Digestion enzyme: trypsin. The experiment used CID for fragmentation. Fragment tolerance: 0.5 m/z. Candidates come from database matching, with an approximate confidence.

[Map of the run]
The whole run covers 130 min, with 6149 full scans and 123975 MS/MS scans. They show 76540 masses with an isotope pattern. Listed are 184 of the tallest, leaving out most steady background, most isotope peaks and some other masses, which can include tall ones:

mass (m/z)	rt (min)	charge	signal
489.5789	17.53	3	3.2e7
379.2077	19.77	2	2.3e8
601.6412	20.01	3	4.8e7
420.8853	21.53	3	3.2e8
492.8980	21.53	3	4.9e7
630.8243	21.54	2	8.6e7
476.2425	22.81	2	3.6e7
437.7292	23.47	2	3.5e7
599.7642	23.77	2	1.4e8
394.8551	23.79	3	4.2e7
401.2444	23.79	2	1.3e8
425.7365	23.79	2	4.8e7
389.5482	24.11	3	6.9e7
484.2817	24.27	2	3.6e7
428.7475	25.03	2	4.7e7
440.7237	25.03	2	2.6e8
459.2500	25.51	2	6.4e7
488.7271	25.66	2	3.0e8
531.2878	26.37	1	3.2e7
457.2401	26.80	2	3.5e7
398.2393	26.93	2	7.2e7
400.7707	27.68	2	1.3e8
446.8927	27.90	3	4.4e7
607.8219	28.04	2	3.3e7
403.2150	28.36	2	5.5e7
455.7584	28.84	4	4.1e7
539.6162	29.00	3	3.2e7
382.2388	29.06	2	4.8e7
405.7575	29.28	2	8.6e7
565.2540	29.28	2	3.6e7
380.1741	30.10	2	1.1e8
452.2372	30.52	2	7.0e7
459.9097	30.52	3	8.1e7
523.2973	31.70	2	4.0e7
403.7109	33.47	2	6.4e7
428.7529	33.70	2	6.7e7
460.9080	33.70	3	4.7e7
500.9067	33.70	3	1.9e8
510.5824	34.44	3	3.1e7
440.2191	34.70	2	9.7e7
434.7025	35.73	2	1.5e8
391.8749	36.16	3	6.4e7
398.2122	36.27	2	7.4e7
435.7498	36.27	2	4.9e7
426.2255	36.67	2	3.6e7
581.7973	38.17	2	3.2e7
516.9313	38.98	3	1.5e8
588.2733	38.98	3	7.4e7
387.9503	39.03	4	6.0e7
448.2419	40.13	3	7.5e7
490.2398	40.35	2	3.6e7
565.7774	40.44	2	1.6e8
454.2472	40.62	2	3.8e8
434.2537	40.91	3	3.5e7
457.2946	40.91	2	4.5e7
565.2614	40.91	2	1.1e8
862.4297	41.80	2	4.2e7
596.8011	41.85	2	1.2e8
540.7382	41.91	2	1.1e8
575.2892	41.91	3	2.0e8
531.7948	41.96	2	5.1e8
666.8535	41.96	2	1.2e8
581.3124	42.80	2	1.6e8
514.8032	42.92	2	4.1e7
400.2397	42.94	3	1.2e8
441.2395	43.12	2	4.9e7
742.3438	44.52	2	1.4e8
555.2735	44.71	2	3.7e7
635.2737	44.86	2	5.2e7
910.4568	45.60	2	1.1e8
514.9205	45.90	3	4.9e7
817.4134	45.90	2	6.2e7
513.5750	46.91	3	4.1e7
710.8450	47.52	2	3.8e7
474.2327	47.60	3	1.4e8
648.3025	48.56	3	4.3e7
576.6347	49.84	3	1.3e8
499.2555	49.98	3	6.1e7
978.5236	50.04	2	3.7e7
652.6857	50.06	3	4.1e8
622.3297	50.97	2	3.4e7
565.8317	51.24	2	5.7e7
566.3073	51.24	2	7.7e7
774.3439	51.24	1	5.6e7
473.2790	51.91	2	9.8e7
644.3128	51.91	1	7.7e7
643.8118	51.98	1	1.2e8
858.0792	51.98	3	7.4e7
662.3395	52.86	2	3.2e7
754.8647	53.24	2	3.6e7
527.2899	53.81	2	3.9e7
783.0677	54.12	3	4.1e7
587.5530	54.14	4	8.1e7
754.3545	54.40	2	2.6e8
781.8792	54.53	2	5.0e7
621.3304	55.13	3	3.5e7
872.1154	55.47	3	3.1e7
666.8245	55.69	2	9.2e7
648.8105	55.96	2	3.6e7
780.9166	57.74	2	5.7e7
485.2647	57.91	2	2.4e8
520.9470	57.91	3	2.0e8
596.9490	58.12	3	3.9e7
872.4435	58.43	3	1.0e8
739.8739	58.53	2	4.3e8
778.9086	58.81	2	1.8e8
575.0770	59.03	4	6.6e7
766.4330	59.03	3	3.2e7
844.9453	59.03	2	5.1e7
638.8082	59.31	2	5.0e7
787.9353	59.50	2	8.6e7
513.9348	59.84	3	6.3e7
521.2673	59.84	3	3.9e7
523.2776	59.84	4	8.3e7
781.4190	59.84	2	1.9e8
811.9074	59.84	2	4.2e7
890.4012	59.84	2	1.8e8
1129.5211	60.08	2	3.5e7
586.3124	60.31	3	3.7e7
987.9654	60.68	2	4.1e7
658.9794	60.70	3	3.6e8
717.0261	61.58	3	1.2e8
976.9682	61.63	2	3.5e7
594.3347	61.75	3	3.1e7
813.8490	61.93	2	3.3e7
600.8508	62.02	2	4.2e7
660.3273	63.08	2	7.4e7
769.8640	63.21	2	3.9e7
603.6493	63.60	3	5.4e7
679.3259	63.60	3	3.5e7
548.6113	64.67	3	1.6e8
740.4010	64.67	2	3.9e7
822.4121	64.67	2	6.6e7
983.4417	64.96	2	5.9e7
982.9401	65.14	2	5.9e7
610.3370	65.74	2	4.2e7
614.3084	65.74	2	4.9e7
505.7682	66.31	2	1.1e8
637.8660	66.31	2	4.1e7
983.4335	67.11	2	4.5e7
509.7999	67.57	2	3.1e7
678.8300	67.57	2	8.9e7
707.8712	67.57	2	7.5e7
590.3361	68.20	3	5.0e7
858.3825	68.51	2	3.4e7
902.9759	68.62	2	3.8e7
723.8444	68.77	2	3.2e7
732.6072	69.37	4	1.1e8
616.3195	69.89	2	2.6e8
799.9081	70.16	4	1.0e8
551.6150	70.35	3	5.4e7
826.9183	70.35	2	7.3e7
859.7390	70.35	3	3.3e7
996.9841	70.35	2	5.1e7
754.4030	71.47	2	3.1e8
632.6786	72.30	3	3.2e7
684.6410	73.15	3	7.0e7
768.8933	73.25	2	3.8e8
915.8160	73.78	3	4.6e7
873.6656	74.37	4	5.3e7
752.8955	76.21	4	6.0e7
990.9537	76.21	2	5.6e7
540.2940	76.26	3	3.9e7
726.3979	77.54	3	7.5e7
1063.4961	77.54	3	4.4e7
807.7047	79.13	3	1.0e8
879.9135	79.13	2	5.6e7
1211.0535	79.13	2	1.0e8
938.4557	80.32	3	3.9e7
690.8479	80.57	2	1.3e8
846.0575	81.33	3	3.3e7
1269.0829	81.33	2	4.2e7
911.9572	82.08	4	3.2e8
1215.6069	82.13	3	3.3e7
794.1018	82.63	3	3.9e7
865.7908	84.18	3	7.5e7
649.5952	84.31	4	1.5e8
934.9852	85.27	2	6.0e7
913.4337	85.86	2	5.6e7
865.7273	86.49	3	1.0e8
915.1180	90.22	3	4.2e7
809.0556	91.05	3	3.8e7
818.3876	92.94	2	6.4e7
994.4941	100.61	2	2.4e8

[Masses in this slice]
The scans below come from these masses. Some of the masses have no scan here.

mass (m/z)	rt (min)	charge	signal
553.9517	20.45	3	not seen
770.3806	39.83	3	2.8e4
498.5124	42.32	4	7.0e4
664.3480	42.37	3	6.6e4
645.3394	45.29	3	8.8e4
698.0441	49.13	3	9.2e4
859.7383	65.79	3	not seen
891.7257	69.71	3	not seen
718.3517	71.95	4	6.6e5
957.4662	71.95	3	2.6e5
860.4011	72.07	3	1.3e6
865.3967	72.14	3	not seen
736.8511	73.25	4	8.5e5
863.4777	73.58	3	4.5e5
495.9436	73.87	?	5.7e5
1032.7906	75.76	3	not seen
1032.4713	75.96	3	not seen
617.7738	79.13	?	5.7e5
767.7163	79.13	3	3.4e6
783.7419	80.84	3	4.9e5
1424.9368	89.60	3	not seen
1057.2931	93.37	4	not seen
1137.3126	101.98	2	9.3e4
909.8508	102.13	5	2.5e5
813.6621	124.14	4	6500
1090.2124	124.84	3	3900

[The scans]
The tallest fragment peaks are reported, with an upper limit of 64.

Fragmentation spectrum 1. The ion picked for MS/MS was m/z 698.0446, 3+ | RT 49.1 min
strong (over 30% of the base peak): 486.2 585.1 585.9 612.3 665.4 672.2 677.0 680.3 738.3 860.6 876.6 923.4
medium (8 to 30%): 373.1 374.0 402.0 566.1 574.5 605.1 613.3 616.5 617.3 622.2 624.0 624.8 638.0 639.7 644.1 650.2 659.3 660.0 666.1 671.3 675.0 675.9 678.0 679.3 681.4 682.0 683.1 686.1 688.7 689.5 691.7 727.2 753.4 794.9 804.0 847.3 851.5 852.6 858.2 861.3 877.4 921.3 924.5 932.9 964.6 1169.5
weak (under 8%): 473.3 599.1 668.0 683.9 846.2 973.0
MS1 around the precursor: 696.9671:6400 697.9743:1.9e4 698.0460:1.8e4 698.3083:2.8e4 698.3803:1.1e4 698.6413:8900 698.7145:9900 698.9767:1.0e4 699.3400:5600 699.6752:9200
Leading candidate: KPEATTVPVPEVQETIPEK
Confidence: very likely
Labelled peaks: 373.1 y3, 374.0 y3 isotope, 486.2 y4, 585.1 y10++, 624.8 b12++, 688.7 b13++, 727.2 b7, 753.4 b14++, 804.0 b15++, 851.5 b16-H2O++, 860.6 b16++, 923.4 b9, 924.5 b9 isotope, 964.6 b18-H2O++, 1169.5 y10

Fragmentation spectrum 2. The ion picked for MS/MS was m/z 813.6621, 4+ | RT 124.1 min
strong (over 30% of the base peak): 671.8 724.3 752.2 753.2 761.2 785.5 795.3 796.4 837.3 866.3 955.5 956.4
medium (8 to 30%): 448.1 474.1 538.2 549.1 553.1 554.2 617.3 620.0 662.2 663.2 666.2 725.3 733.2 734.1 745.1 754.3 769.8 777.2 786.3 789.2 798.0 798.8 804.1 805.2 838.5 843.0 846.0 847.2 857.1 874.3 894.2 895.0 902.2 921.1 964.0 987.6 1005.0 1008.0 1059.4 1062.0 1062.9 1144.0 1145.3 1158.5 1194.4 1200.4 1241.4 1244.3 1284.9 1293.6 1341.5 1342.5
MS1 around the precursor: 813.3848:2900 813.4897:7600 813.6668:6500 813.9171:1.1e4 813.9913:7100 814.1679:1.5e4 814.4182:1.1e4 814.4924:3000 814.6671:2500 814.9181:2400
Leading candidate: MTQIMFETFNVPAMYVAIQAVLSLYASGR
Confidence: very likely
Labelled peaks: 474.1 b4, 553.1 y5, 666.2 y6, 671.8 b11++, 724.3 y14++, 734.1 b6-H2O, 752.2 b6, 753.2 y7, 754.3 y7 isotope, 866.3 y8, 955.5 y18++, 1005.0 y19++, 1062.0 y20++, 1144.0 b20++, 1293.6 b23++, 1342.5 b11

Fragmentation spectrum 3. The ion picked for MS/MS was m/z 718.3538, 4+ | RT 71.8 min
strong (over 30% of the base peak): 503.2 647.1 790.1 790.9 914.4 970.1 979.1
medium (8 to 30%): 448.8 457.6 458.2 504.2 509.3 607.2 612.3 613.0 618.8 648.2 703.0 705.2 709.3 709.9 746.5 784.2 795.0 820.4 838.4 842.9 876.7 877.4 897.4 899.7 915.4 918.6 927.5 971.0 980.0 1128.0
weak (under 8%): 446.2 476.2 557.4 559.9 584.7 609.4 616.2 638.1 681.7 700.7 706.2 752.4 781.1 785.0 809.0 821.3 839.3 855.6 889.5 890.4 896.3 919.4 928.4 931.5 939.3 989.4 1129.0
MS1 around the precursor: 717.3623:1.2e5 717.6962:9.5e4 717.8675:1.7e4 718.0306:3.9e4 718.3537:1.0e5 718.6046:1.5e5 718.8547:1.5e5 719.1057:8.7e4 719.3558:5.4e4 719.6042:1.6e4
Leading candidate: AGHPFMWNEHLGYVLTCPSNLGTGLR
Confidence: very likely
Labelled peaks: 446.2 y4, 503.2 y5, 504.2 y5 isotope, 509.3 y10++, 559.9 y11++, 618.8 b16+++, 790.1 b21+++, 820.4 b14++, 842.9 b23+++, 877.4 b15++, 899.7 b25+++, 914.4 y9, 915.4 y9 isotope, 918.6 b16-H2O++, 927.5 b16++, 970.1 b17-H2O++, 979.1 b17++, 1128.0 b20++

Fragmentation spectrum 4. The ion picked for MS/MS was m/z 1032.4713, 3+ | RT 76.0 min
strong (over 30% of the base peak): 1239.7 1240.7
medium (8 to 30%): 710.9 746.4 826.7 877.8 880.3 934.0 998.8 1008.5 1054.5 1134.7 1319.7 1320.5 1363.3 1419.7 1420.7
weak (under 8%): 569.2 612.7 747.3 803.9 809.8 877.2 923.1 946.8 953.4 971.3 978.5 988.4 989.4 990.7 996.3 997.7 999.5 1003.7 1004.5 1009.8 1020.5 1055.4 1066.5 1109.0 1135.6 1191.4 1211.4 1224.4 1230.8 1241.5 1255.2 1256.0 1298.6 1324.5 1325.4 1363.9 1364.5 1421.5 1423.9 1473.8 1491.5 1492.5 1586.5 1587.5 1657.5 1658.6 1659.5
Leading candidate: QELSC[Carbamidomethyl]PLC[Carbamidomethyl]LQLFDAPVTAEC[Carbamidomethyl]GHSFC[Carbamidomethyl]R
Confidence: near certain
Labelled peaks: 569.2 y4, 710.9 y12++, 746.4 y13++ or y6-NH3, 803.9 y14++, 826.7 y21+++, 877.8 y15++ or b15-H2O++, 880.3 y22+++, 934.0 y16++, 988.4 b8, 1054.5 y18++, 1134.7 y19++, 1224.4 y10, 1239.7 y21++, 1319.7 y22++, 1363.3 y23++, 1419.7 y24++

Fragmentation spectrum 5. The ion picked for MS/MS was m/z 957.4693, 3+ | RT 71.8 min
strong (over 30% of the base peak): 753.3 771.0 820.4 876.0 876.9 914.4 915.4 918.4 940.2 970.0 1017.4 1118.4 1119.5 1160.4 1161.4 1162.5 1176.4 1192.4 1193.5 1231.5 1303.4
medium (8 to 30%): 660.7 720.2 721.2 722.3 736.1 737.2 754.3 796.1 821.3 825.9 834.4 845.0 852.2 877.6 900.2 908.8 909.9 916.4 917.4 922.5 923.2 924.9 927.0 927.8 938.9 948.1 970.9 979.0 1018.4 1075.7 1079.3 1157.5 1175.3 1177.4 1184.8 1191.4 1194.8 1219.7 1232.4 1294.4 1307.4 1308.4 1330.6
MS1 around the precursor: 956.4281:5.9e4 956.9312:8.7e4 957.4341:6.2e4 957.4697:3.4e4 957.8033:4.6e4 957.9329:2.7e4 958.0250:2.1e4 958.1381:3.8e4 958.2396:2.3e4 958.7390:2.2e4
The same neutral mass as scan 3, in a different charge state and at about the same time. Shared peaks include scan 3's b14++, b17++ and y9.
Leading candidate: AGHPFMWNEHLGYVLTCPSNLGTGLR
Confidence: very likely
Labelled peaks: 660.7 b11++, 771.0 b13++, 820.4 b14++, 876.9 b15++, 914.4 y9, 915.4 y9 isotope, 923.2 b8-H2O, 979.0 b17++, 1017.4 y10, 1018.4 y10 isotope, 1118.4 y11, 1119.5 y11 isotope, 1184.8 b21++, 1231.5 y12, 1232.4 y12 isotope, 1303.4 y23++, 1330.6 y13

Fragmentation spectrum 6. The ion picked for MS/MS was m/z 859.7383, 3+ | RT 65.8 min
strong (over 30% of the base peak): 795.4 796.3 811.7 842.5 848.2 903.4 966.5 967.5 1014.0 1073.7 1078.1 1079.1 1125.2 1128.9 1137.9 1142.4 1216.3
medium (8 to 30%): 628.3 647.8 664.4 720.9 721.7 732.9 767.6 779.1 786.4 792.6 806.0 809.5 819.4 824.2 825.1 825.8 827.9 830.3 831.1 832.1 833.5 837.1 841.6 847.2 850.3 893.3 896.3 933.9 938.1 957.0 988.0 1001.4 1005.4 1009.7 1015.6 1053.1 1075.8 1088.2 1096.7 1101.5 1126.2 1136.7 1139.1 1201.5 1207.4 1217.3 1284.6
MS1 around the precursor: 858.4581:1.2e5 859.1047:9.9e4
Leading candidate: RAGAEGSSNVFSMFDQTQIQEFK
Confidence: near certain
Labelled peaks: 647.8 b13++, 664.4 y5, 721.7 b14++, 779.1 b15++, 792.6 y6, 825.1 y13++, 1014.0 b19++, 1078.1 b20++, 1136.7 y9, 1142.4 b21++, 1216.3 b22++

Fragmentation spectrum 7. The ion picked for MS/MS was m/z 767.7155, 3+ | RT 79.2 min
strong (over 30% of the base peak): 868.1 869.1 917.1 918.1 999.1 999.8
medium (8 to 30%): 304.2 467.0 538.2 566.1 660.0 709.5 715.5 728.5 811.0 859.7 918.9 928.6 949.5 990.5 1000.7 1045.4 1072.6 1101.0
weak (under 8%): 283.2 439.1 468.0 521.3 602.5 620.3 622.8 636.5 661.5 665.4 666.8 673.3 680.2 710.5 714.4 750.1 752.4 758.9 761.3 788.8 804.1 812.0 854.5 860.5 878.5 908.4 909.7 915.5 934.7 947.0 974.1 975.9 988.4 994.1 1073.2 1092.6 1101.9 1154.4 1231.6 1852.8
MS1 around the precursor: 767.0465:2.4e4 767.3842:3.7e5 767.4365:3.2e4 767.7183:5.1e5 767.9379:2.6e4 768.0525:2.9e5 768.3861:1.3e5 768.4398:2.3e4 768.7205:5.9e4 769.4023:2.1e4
Leading candidate: VGFYVNTFQSIAGLEENFHK selected as M+1
Confidence: very likely
Labelled peaks: 304.2 b3, 467.0 b4, 468.0 b4 isotope, 538.2 a5, 566.1 b5, 622.8 y11++, 680.2 b6, 709.5 y18-H2O+++, 715.5 y18+++, 728.5 y19-H2O+++, 811.0 y14++, 868.1 y15++, 878.5 b16++, 908.4 y16-H2O++, 917.1 y16++, 928.6 b8, 999.1 y17++, 1072.6 y18++, 1101.0 y19++, 1852.8 b17-NH3

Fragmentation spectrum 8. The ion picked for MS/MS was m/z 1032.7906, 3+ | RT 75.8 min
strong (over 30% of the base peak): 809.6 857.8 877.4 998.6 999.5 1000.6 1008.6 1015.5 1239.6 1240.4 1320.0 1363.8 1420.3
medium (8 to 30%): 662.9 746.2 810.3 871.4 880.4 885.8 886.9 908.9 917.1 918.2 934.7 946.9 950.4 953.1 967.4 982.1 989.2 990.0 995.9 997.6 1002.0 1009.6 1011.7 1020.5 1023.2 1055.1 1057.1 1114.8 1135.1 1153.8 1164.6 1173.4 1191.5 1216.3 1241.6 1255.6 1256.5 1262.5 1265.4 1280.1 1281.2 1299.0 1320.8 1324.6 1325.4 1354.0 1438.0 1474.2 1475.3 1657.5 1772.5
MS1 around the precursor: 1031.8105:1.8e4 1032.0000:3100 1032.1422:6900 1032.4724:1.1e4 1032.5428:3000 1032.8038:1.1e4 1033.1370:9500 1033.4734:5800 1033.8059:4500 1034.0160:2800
Leading candidate: QELSC[Carbamidomethyl]PLC[Carbamidomethyl]LQ[Deamidated]LFDAPVTAEC[Carbamidomethyl]GHSFC[Carbamidomethyl]R
Confidence: toss-up
Labelled peaks: 810.3 b7-H2O, 877.4 y15++, 998.6 y17++, 1023.2 b18++, 1055.1 y18++, 1135.1 y19++, 1191.5 y20++, 1255.6 b22-H2O++, 1320.0 y22++, 1363.8 y23++, 1420.3 y24++

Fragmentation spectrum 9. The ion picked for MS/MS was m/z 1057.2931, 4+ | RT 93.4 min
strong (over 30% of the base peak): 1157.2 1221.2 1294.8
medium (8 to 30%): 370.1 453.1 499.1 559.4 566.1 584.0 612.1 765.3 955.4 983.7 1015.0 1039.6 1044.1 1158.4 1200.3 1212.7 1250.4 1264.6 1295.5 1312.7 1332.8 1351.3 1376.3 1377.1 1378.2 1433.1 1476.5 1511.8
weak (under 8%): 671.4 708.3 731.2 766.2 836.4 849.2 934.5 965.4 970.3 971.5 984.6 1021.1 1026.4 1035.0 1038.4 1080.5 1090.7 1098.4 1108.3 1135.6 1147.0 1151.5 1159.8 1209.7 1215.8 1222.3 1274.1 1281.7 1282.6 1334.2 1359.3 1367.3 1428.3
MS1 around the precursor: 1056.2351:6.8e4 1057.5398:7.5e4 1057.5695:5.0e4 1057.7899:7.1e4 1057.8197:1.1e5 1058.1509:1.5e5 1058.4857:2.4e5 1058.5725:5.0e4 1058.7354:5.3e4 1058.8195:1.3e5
Leading candidate: KYSVWIGGSILASLSTFQQMWITKQEYDEAGPSIVHR
Confidence: very likely
Labelled peaks: 708.3 y6, 765.3 y7, 766.2 y7 isotope, 836.4 y8, 965.4 y9, 970.3 b18++, 1015.0 y17++, 1090.7 b20-H2O++, 1135.6 y19-H2O++, 1250.4 y33+++, 1312.7 y35+++, 1332.8 y22++, 1376.3 y23++, 1433.1 y24++, 1476.5 y25++, 1511.8 y26++

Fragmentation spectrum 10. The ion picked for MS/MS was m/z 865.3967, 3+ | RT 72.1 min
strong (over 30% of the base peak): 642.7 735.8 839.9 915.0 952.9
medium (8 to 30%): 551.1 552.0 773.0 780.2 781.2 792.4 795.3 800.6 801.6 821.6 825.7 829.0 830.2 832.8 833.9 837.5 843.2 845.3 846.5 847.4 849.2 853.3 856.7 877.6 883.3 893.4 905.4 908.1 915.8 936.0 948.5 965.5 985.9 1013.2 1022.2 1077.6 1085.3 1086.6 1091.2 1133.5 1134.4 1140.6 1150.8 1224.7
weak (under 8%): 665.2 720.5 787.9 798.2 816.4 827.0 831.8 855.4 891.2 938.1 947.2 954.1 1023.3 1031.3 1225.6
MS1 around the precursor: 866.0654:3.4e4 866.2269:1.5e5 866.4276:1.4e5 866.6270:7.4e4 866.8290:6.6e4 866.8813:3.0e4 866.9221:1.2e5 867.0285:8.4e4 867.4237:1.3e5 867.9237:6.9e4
Leading candidate: RAGAEGSSN[Deamidated]VFSM[Oxidation]FDQTQIQEFK
Confidence: long shot
Next best: RAGAEGSSNVFSM[Oxidation]FDQ[Deamidated]TQIQEFK - long shot
These differ only in where the modification sits.
Labelled peaks, assuming the first: 642.7 y10++, 792.4 y6, 832.8 y13++, 893.4 y7, 1077.6 b11 or b20-H2O++, 1086.6 b20++, 1224.7 b22++

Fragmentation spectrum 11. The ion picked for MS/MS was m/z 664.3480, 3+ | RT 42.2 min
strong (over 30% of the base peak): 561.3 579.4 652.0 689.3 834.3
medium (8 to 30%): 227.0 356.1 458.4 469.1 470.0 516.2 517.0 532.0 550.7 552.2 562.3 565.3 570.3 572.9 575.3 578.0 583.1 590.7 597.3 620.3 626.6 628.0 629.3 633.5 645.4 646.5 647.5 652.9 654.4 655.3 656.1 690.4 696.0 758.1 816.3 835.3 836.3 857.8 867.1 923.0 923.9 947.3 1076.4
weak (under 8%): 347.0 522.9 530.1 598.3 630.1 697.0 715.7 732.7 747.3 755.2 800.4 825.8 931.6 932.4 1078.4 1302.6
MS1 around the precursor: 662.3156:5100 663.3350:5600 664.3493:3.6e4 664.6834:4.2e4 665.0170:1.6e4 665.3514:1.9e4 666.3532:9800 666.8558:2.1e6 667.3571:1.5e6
Leading candidate: RYAGLKPEELPTC[Carbamidomethyl]ESLK
Confidence: near certain
Labelled peaks: 347.0 y3, 458.4 b8++, 522.9 b9++, 561.3 b5, 570.3 b10-H2O++, 579.4 b10++, 628.0 b11++, 652.0 y11++, 689.3 b6, 690.4 b6 isotope, 715.7 y12++, 816.3 y7-H2O, 834.3 y7, 835.3 y7 isotope, 923.0 b16++, 947.3 y8, 1076.4 y9, 1302.6 y11

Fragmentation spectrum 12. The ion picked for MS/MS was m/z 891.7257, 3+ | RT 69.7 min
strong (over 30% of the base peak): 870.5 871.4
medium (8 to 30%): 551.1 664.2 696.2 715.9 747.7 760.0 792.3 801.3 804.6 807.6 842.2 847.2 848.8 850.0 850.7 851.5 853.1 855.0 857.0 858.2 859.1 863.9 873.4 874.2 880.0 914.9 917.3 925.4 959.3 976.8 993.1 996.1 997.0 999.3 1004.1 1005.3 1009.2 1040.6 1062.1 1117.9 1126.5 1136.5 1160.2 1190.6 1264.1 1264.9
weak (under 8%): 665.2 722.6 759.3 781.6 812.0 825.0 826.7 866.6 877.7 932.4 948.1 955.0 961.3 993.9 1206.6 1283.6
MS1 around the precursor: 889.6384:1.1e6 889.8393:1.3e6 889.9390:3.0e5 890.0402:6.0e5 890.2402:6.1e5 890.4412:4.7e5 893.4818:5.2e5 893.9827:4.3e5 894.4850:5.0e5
Leading candidate: RAGAEGSS[Phospho]NVFSM[Oxidation]FDQTQIQEFK
Confidence: toss-up
Next best: RAGAEGS[Phospho]SNVFSM[Oxidation]FDQTQIQEFK - toss-up; RAGAEGSSNVFS[Phospho]M[Oxidation]FDQTQIQEFK - long shot
These differ only in where the modification sits.
Labelled peaks, assuming the first: 551.1 y4, 664.2 y5, 715.9 y11++, 759.3 y12++, 792.3 y6, 826.7 b15++, 859.1 prec-H3PO4+++, 932.4 b17-H2O++, 1005.3 b18++, 1009.2 b10, 1062.1 b19++, 1136.5 y9, 1190.6 b21++, 1264.1 b22++, 1283.6 y10

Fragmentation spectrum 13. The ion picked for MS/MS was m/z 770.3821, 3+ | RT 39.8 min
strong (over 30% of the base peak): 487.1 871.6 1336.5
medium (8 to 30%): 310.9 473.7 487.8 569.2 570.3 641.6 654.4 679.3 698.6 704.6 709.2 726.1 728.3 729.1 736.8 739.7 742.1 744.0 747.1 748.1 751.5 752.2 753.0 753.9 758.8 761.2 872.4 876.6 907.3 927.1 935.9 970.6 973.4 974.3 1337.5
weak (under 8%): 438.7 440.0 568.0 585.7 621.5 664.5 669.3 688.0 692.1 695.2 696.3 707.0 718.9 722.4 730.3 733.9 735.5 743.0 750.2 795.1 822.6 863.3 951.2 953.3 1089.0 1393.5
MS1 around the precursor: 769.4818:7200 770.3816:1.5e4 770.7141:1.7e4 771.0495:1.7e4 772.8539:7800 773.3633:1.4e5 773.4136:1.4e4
Leading candidate: [Gln->pyro-Glu]-QAQEQPGEKLEDPGGLEGSTKK
Confidence: very likely
Labelled peaks: 487.1 y14+++, 568.0 b5, 722.4 b7, 736.8 b14-H2O++, 871.6 y17++, 876.6 y9, 935.9 y18++, 973.4 y10, 974.3 y10 isotope, 1336.5 b12, 1337.5 b12 isotope

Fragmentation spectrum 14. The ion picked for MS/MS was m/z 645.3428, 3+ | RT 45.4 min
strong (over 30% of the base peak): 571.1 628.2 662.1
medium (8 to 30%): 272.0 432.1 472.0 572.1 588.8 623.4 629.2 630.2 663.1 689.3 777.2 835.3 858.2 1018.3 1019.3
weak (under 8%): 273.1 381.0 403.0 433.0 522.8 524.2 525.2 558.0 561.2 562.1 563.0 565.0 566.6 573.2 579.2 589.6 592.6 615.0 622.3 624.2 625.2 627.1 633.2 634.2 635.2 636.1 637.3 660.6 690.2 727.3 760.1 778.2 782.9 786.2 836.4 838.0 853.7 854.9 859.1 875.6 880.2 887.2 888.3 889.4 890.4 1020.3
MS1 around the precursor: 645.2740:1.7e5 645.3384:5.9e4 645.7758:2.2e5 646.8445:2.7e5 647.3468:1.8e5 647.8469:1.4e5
Against scan 11, the neutral mass is about 57.02 Da lighter. Recurring here: that scan's b5, b6, b9++ and b11++. Moved by the same mass, divided by the ion's charge: scan 11's y7 to 777.2, y11++ to 623.4.
Leading candidate: RYAGLKPEELPTCESLK
Confidence: near certain
Labelled peaks: 522.8 b9++, 561.2 b5, 623.4 y11++, 628.2 b11++, 662.1 y6-H2O, 689.3 b6, 690.2 b6 isotope, 777.2 y7, 778.2 y7 isotope, 889.4 y16++

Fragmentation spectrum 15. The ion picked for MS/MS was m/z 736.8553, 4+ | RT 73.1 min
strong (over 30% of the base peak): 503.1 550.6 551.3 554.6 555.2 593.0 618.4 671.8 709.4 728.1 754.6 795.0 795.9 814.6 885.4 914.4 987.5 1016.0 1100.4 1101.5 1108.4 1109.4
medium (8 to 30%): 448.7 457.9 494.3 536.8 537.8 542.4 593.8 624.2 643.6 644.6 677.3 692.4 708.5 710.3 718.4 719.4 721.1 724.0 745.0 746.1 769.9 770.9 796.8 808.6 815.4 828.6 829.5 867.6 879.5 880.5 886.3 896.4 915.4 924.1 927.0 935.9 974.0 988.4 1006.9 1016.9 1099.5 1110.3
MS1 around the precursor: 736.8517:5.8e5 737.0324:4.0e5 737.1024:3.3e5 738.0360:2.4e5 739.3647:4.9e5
Leading candidate: AGHPFM[Oxidation]WN[Deamidated]EHLGYVLTC[Carbamidomethyl]PSNLGTGLR
Confidence: toss-up
Next best: AGHPFM[Oxidation]WNEHLGYVLTC[Carbamidomethyl]PSNLGTGLR selected as M+1 - long shot; AGHP[Oxidation]FMWN[Deamidated]EHLGYVLTC[Carbamidomethyl]PSNLGTGLR - long shot
Labelled peaks, assuming the first: 457.9 y9++, 503.1 y5, 885.4 b15++, 914.4 y9, 915.4 y9 isotope, 935.9 b16++, 1016.0 b17++, 1108.4 b19++

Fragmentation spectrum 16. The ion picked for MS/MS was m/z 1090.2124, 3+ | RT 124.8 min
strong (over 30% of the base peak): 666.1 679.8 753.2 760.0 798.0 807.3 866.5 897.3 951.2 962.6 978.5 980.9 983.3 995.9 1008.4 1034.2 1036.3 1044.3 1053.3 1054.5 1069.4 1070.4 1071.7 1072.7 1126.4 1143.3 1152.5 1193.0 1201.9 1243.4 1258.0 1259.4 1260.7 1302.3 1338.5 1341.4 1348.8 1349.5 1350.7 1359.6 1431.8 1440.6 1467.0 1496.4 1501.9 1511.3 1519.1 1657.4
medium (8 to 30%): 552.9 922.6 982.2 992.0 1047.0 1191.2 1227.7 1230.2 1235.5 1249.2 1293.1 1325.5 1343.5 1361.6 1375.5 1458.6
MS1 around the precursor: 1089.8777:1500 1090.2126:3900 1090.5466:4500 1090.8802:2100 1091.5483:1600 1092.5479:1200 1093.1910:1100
Leading candidate: MTQIMFETFNVPAM[Oxidation]YVAIQAVLSLYASGR selected as M+1
Confidence: likely
Next best: MTQIMFETFN[Deamidated]VPAM[Oxidation]YVAIQAVLSLYASGR - long shot; MTQ[Deamidated]IMFETFNVPAM[Oxidation]YVAIQAVLSLYASGR - long shot; MTQIMFETFNVPAM[Oxidation]YVAIQ[Deamidated]AVLSLYASGR - long shot
Labelled peaks, assuming the first: 552.9 y5, 666.1 y6, 753.2 y7, 866.5 y8, 995.9 b17++, 1036.3 y10, 1143.3 y21++ or b20-H2O++, 1152.5 b20++, 1201.9 b21++, 1243.4 b10, 1249.2 b22-H2O++, 1258.0 b22++, 1293.1 b23-H2O++ or b23-NH3++, 1325.5 b11-NH3, 1348.8 y13, 1519.1 b27++

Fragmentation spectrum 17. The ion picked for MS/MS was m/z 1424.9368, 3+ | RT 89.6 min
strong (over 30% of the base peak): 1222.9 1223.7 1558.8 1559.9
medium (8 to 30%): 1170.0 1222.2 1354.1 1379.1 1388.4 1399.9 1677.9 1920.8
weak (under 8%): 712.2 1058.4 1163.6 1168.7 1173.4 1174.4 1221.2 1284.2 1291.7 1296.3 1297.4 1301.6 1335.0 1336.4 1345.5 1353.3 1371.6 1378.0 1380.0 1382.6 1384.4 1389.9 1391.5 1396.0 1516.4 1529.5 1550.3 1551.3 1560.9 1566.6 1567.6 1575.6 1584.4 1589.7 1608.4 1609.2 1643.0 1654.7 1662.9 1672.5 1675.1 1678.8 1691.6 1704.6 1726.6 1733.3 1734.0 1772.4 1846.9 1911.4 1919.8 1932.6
Leading candidate: EGVMEFLLANHPLDC[Carbamidomethyl]PIC[Carbamidomethyl]DQGGEC[Carbamidomethyl]DLQDQSMMFGSDR selected as M+1
Confidence: likely
Next best: EGVMEFLLANHPLDC[Carbamidomethyl]PIC[Carbamidomethyl]DQ[Deamidated]GGEC[Carbamidomethyl]DLQDQSMMFGSDR - long shot
Labelled peaks, assuming the first: 1058.4 y9, 1168.7 y20++, 1173.4 y10, 1174.4 y10 isotope, 1301.6 y11, 1516.4 y26++, 1550.3 b27++, 1734.0 y30++, 1932.6 y17

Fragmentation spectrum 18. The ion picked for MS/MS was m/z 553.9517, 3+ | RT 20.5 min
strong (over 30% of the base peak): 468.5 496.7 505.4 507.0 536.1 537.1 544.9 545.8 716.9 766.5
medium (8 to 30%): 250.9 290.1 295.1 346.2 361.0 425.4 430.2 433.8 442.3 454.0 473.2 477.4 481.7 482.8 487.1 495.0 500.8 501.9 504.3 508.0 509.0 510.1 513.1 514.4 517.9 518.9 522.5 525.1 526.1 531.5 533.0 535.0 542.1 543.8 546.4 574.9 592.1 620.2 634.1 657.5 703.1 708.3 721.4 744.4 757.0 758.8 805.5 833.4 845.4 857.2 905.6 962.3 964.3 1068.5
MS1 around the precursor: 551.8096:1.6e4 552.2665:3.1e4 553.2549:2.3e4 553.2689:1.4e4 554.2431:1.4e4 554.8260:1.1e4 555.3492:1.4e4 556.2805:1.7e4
Leading candidate: KVLGNPSNEEMN[Deamidated]AKK
Confidence: very likely
Labelled peaks: 346.2 y3, 482.8 y8++, 505.4 b14+++, 535.0 b10++, 574.9 y10++, 716.9 y13++, 721.4 y6, 766.5 y14++, 964.3 y8, 1068.5 b10

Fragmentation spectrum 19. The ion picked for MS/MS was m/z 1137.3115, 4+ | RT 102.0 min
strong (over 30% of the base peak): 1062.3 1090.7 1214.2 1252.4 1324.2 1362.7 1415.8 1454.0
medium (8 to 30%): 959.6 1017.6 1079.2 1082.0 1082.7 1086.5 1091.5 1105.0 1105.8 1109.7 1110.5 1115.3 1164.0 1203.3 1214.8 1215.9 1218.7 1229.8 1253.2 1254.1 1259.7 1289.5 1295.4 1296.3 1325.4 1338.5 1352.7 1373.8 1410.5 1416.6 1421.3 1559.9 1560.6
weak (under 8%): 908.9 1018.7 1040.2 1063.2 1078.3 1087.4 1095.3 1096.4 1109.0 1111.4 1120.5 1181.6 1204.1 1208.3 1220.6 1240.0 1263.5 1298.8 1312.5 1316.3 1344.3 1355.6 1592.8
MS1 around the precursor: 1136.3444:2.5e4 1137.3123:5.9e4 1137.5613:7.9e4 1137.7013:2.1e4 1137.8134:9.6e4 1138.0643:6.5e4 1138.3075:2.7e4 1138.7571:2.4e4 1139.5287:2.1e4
Leading candidate: SVNC[Carbamidomethyl]DSQDPTVSHPEFLNLWWDTFTTNVLPLLQHHGLVK selected as M+1
Confidence: likely
Next best: SVN[Deamidated]C[Carbamidomethyl]DSQDPTVSHPEFLNLWWDTFTTNVLPLLQHHGLVK - long shot
A deamidated peptide is hard to tell from a heavier isotope of the unmodified one.
Labelled peaks, assuming the first: 1110.5 y19++, 1164.0 b20++, 1203.3 y20++ or b11, 1214.2 y31+++, 1252.4 y32+++, 1259.7 y21++, 1324.2 y34+++, 1362.7 y35+++, 1415.8 y36+++, 1454.0 y37+++, 1559.9 y26++

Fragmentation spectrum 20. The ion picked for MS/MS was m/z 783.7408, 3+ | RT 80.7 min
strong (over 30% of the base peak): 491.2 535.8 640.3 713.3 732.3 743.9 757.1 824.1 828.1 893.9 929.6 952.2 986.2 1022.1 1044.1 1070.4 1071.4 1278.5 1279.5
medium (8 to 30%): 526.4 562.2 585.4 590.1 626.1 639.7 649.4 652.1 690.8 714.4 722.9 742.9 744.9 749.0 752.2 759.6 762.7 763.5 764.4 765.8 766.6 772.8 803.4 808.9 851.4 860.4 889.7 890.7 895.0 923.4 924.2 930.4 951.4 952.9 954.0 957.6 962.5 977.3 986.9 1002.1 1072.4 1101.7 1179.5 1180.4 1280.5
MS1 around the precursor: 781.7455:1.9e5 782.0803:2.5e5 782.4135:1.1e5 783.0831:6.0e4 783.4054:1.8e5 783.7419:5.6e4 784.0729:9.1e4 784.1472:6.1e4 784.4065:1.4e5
Leading candidate: NFYGGN[Deamidated]GIVGAQVPLGAGIALAC[Carbamidomethyl]K selected as M+1
Confidence: very likely
Labelled peaks: 491.2 y4, 535.8 y11++, 562.2 y5, 585.4 y12++, 590.1 b12++, 639.7 b13++, 649.4 y13++, 713.3 y15++, 732.3 y7, 803.4 y8, 808.9 b17++, 860.4 y9, 893.9 b19++, 923.4 b9, 929.6 b20++, 962.5 y21++, 986.2 b21++, 1044.1 y22++, 1070.4 y11, 1071.4 y11 isotope, 1101.7 b23++, 1179.5 b12, 1278.5 b13

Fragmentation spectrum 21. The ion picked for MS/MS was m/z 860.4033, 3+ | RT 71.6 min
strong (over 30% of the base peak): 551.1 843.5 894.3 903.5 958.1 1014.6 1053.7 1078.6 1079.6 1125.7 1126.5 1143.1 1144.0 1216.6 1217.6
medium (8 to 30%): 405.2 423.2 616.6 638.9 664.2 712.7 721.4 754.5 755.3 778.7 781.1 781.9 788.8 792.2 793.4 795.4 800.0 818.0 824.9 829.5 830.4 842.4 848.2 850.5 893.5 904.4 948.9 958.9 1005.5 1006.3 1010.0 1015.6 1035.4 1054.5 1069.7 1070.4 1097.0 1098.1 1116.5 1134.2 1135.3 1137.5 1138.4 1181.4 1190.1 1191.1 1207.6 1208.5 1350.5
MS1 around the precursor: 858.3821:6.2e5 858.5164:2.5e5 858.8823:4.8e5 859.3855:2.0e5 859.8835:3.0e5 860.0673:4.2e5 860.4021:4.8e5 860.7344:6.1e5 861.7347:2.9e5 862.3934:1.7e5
Leading candidate: RAGAEGSSNVFSMFDQTQ[Deamidated]IQEFK selected as M+1
Confidence: likely
Next best: RAGAEGSSNVFSMFDQ[Deamidated]TQIQEFK selected as M+1 - long shot
Labelled peaks, assuming the first: 405.2 y3-H2O, 423.2 y3, 551.1 y4, 664.2 y5, 721.4 b14++, 778.7 b15++, 793.4 y6, 893.5 b17++, 894.3 y7, 948.9 b18-H2O++, 958.1 b18++, 1014.6 b19++, 1078.6 b20++, 1137.5 y9, 1138.4 y9 isotope, 1143.1 b21++, 1207.6 b22-H2O++, 1216.6 b22++

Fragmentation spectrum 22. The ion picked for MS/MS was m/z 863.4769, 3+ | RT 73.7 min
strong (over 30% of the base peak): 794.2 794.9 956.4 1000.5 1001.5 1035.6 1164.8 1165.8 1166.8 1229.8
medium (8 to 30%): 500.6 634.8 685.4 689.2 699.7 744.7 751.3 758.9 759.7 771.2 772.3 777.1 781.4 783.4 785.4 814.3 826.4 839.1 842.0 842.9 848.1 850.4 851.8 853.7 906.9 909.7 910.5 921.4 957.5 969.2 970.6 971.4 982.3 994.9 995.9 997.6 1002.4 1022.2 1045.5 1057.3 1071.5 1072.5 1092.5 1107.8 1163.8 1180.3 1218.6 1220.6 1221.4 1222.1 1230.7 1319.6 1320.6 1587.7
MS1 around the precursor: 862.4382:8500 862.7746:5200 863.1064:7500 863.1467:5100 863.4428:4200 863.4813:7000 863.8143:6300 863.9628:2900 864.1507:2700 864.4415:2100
Leading candidate: VETGILRPGM[Oxidation]VVTFAPVNITTEVK selected as M+1
Confidence: long shot
Next best: VETGILRPGM[Oxidation]VVTFAPVN[Deamidated]ITTEVK - long shot
Labelled peaks, assuming the first: 634.8 b12++, 685.4 b13++, 758.9 b14++, 759.7 y14++, 794.2 b15++, 842.9 b16++, 1000.5 y9, 1001.5 y9 isotope, 1035.6 y19-H2O++, 1071.5 y10, 1072.5 y10 isotope, 1180.3 y22++, 1218.6 y11, 1221.4 b23++, 1319.6 y12, 1587.7 b15

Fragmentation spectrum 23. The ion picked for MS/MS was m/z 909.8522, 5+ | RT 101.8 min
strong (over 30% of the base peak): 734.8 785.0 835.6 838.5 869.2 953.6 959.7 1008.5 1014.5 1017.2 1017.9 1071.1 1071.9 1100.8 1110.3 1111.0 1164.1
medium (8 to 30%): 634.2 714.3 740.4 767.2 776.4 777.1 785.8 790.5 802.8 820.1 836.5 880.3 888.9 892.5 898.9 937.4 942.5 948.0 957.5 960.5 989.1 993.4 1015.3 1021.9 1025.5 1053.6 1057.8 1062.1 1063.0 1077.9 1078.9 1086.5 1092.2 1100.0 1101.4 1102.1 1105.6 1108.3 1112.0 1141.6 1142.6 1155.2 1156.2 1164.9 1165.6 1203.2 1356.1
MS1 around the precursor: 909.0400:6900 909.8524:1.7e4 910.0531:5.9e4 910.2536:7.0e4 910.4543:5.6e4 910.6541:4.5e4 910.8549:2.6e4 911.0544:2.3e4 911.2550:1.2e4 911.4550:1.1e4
Leading candidate: SVNC[Carbamidomethyl]DSQDPTVSHPEFLNLWWDTFTTNVLPLLQHHGLVK
Confidence: very likely
Labelled peaks: 714.3 b13++, 785.0 y14++, 835.6 y15++, 957.5 b17++, 959.7 y17++, 1014.5 b18++, 1017.2 y18++, 1062.1 b19-H2O++, 1071.1 b19++, 1110.3 y19++, 1141.6 y10, 1164.1 b20++, 1203.2 y20++

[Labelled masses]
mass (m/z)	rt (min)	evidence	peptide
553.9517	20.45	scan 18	KVLGNPSNEEMN[Deamidated]AKK
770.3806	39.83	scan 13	[Gln->pyro-Glu]-QAQEQPGEKLEDPGGLEGSTKK
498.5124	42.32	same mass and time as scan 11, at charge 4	RYAGLKPEELPTC[Carbamidomethyl]ESLK
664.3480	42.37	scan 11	RYAGLKPEELPTC[Carbamidomethyl]ESLK
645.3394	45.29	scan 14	RYAGLKPEELPTCESLK
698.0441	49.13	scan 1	KPEATTVPVPEVQETIPEK
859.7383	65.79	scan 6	RAGAEGSSNVFSMFDQTQIQEFK
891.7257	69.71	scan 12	RAGAEGSS[Phospho]NVFSM[Oxidation]FDQTQIQEFK (site uncertain)
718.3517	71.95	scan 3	AGHPFMWNEHLGYVLTCPSNLGTGLR
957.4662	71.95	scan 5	AGHPFMWNEHLGYVLTCPSNLGTGLR
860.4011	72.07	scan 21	RAGAEGSSNVFSMFDQTQ[Deamidated]IQEFK selected as M+1 (uncertain)
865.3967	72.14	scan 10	RAGAEGSSN[Deamidated]VFSM[Oxidation]FDQTQIQEFK (only a guess)
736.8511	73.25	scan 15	AGHPFM[Oxidation]WN[Deamidated]EHLGYVLTC[Carbamidomethyl]PSNLGTGLR (only a guess)
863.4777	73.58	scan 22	VETGILRPGM[Oxidation]VVTFAPVNITTEVK selected as M+1 (only a guess)
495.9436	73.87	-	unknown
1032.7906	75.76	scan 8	QELSC[Carbamidomethyl]PLC[Carbamidomethyl]LQ[Deamidated]LFDAPVTAEC[Carbamidomethyl]GHSFC[Carbamidomethyl]R (uncertain)
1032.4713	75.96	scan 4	QELSC[Carbamidomethyl]PLC[Carbamidomethyl]LQLFDAPVTAEC[Carbamidomethyl]GHSFC[Carbamidomethyl]R
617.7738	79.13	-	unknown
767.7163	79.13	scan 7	VGFYVNTFQSIAGLEENFHK selected as M+1
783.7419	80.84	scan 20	NFYGGN[Deamidated]GIVGAQVPLGAGIALAC[Carbamidomethyl]K selected as M+1
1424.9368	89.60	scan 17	EGVMEFLLANHPLDC[Carbamidomethyl]PIC[Carbamidomethyl]DQGGEC[Carbamidomethyl]DLQDQSMMFGSDR selected as M+1 (modification uncertain)
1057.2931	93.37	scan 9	KYSVWIGGSILASLSTFQQMWITKQEYDEAGPSIVHR
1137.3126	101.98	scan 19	SVNC[Carbamidomethyl]DSQDPTVSHPEFLNLWWDTFTTNVLPLLQHHGLVK selected as M+1 (uncertain)
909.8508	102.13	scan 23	SVNC[Carbamidomethyl]DSQDPTVSHPEFLNLWWDTFTTNVLPLLQHHGLVK
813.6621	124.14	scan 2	MTQIMFETFNVPAMYVAIQAVLSLYASGR
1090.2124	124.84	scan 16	MTQIMFETFNVPAM[Oxidation]YVAIQAVLSLYASGR selected as M+1 (modification uncertain)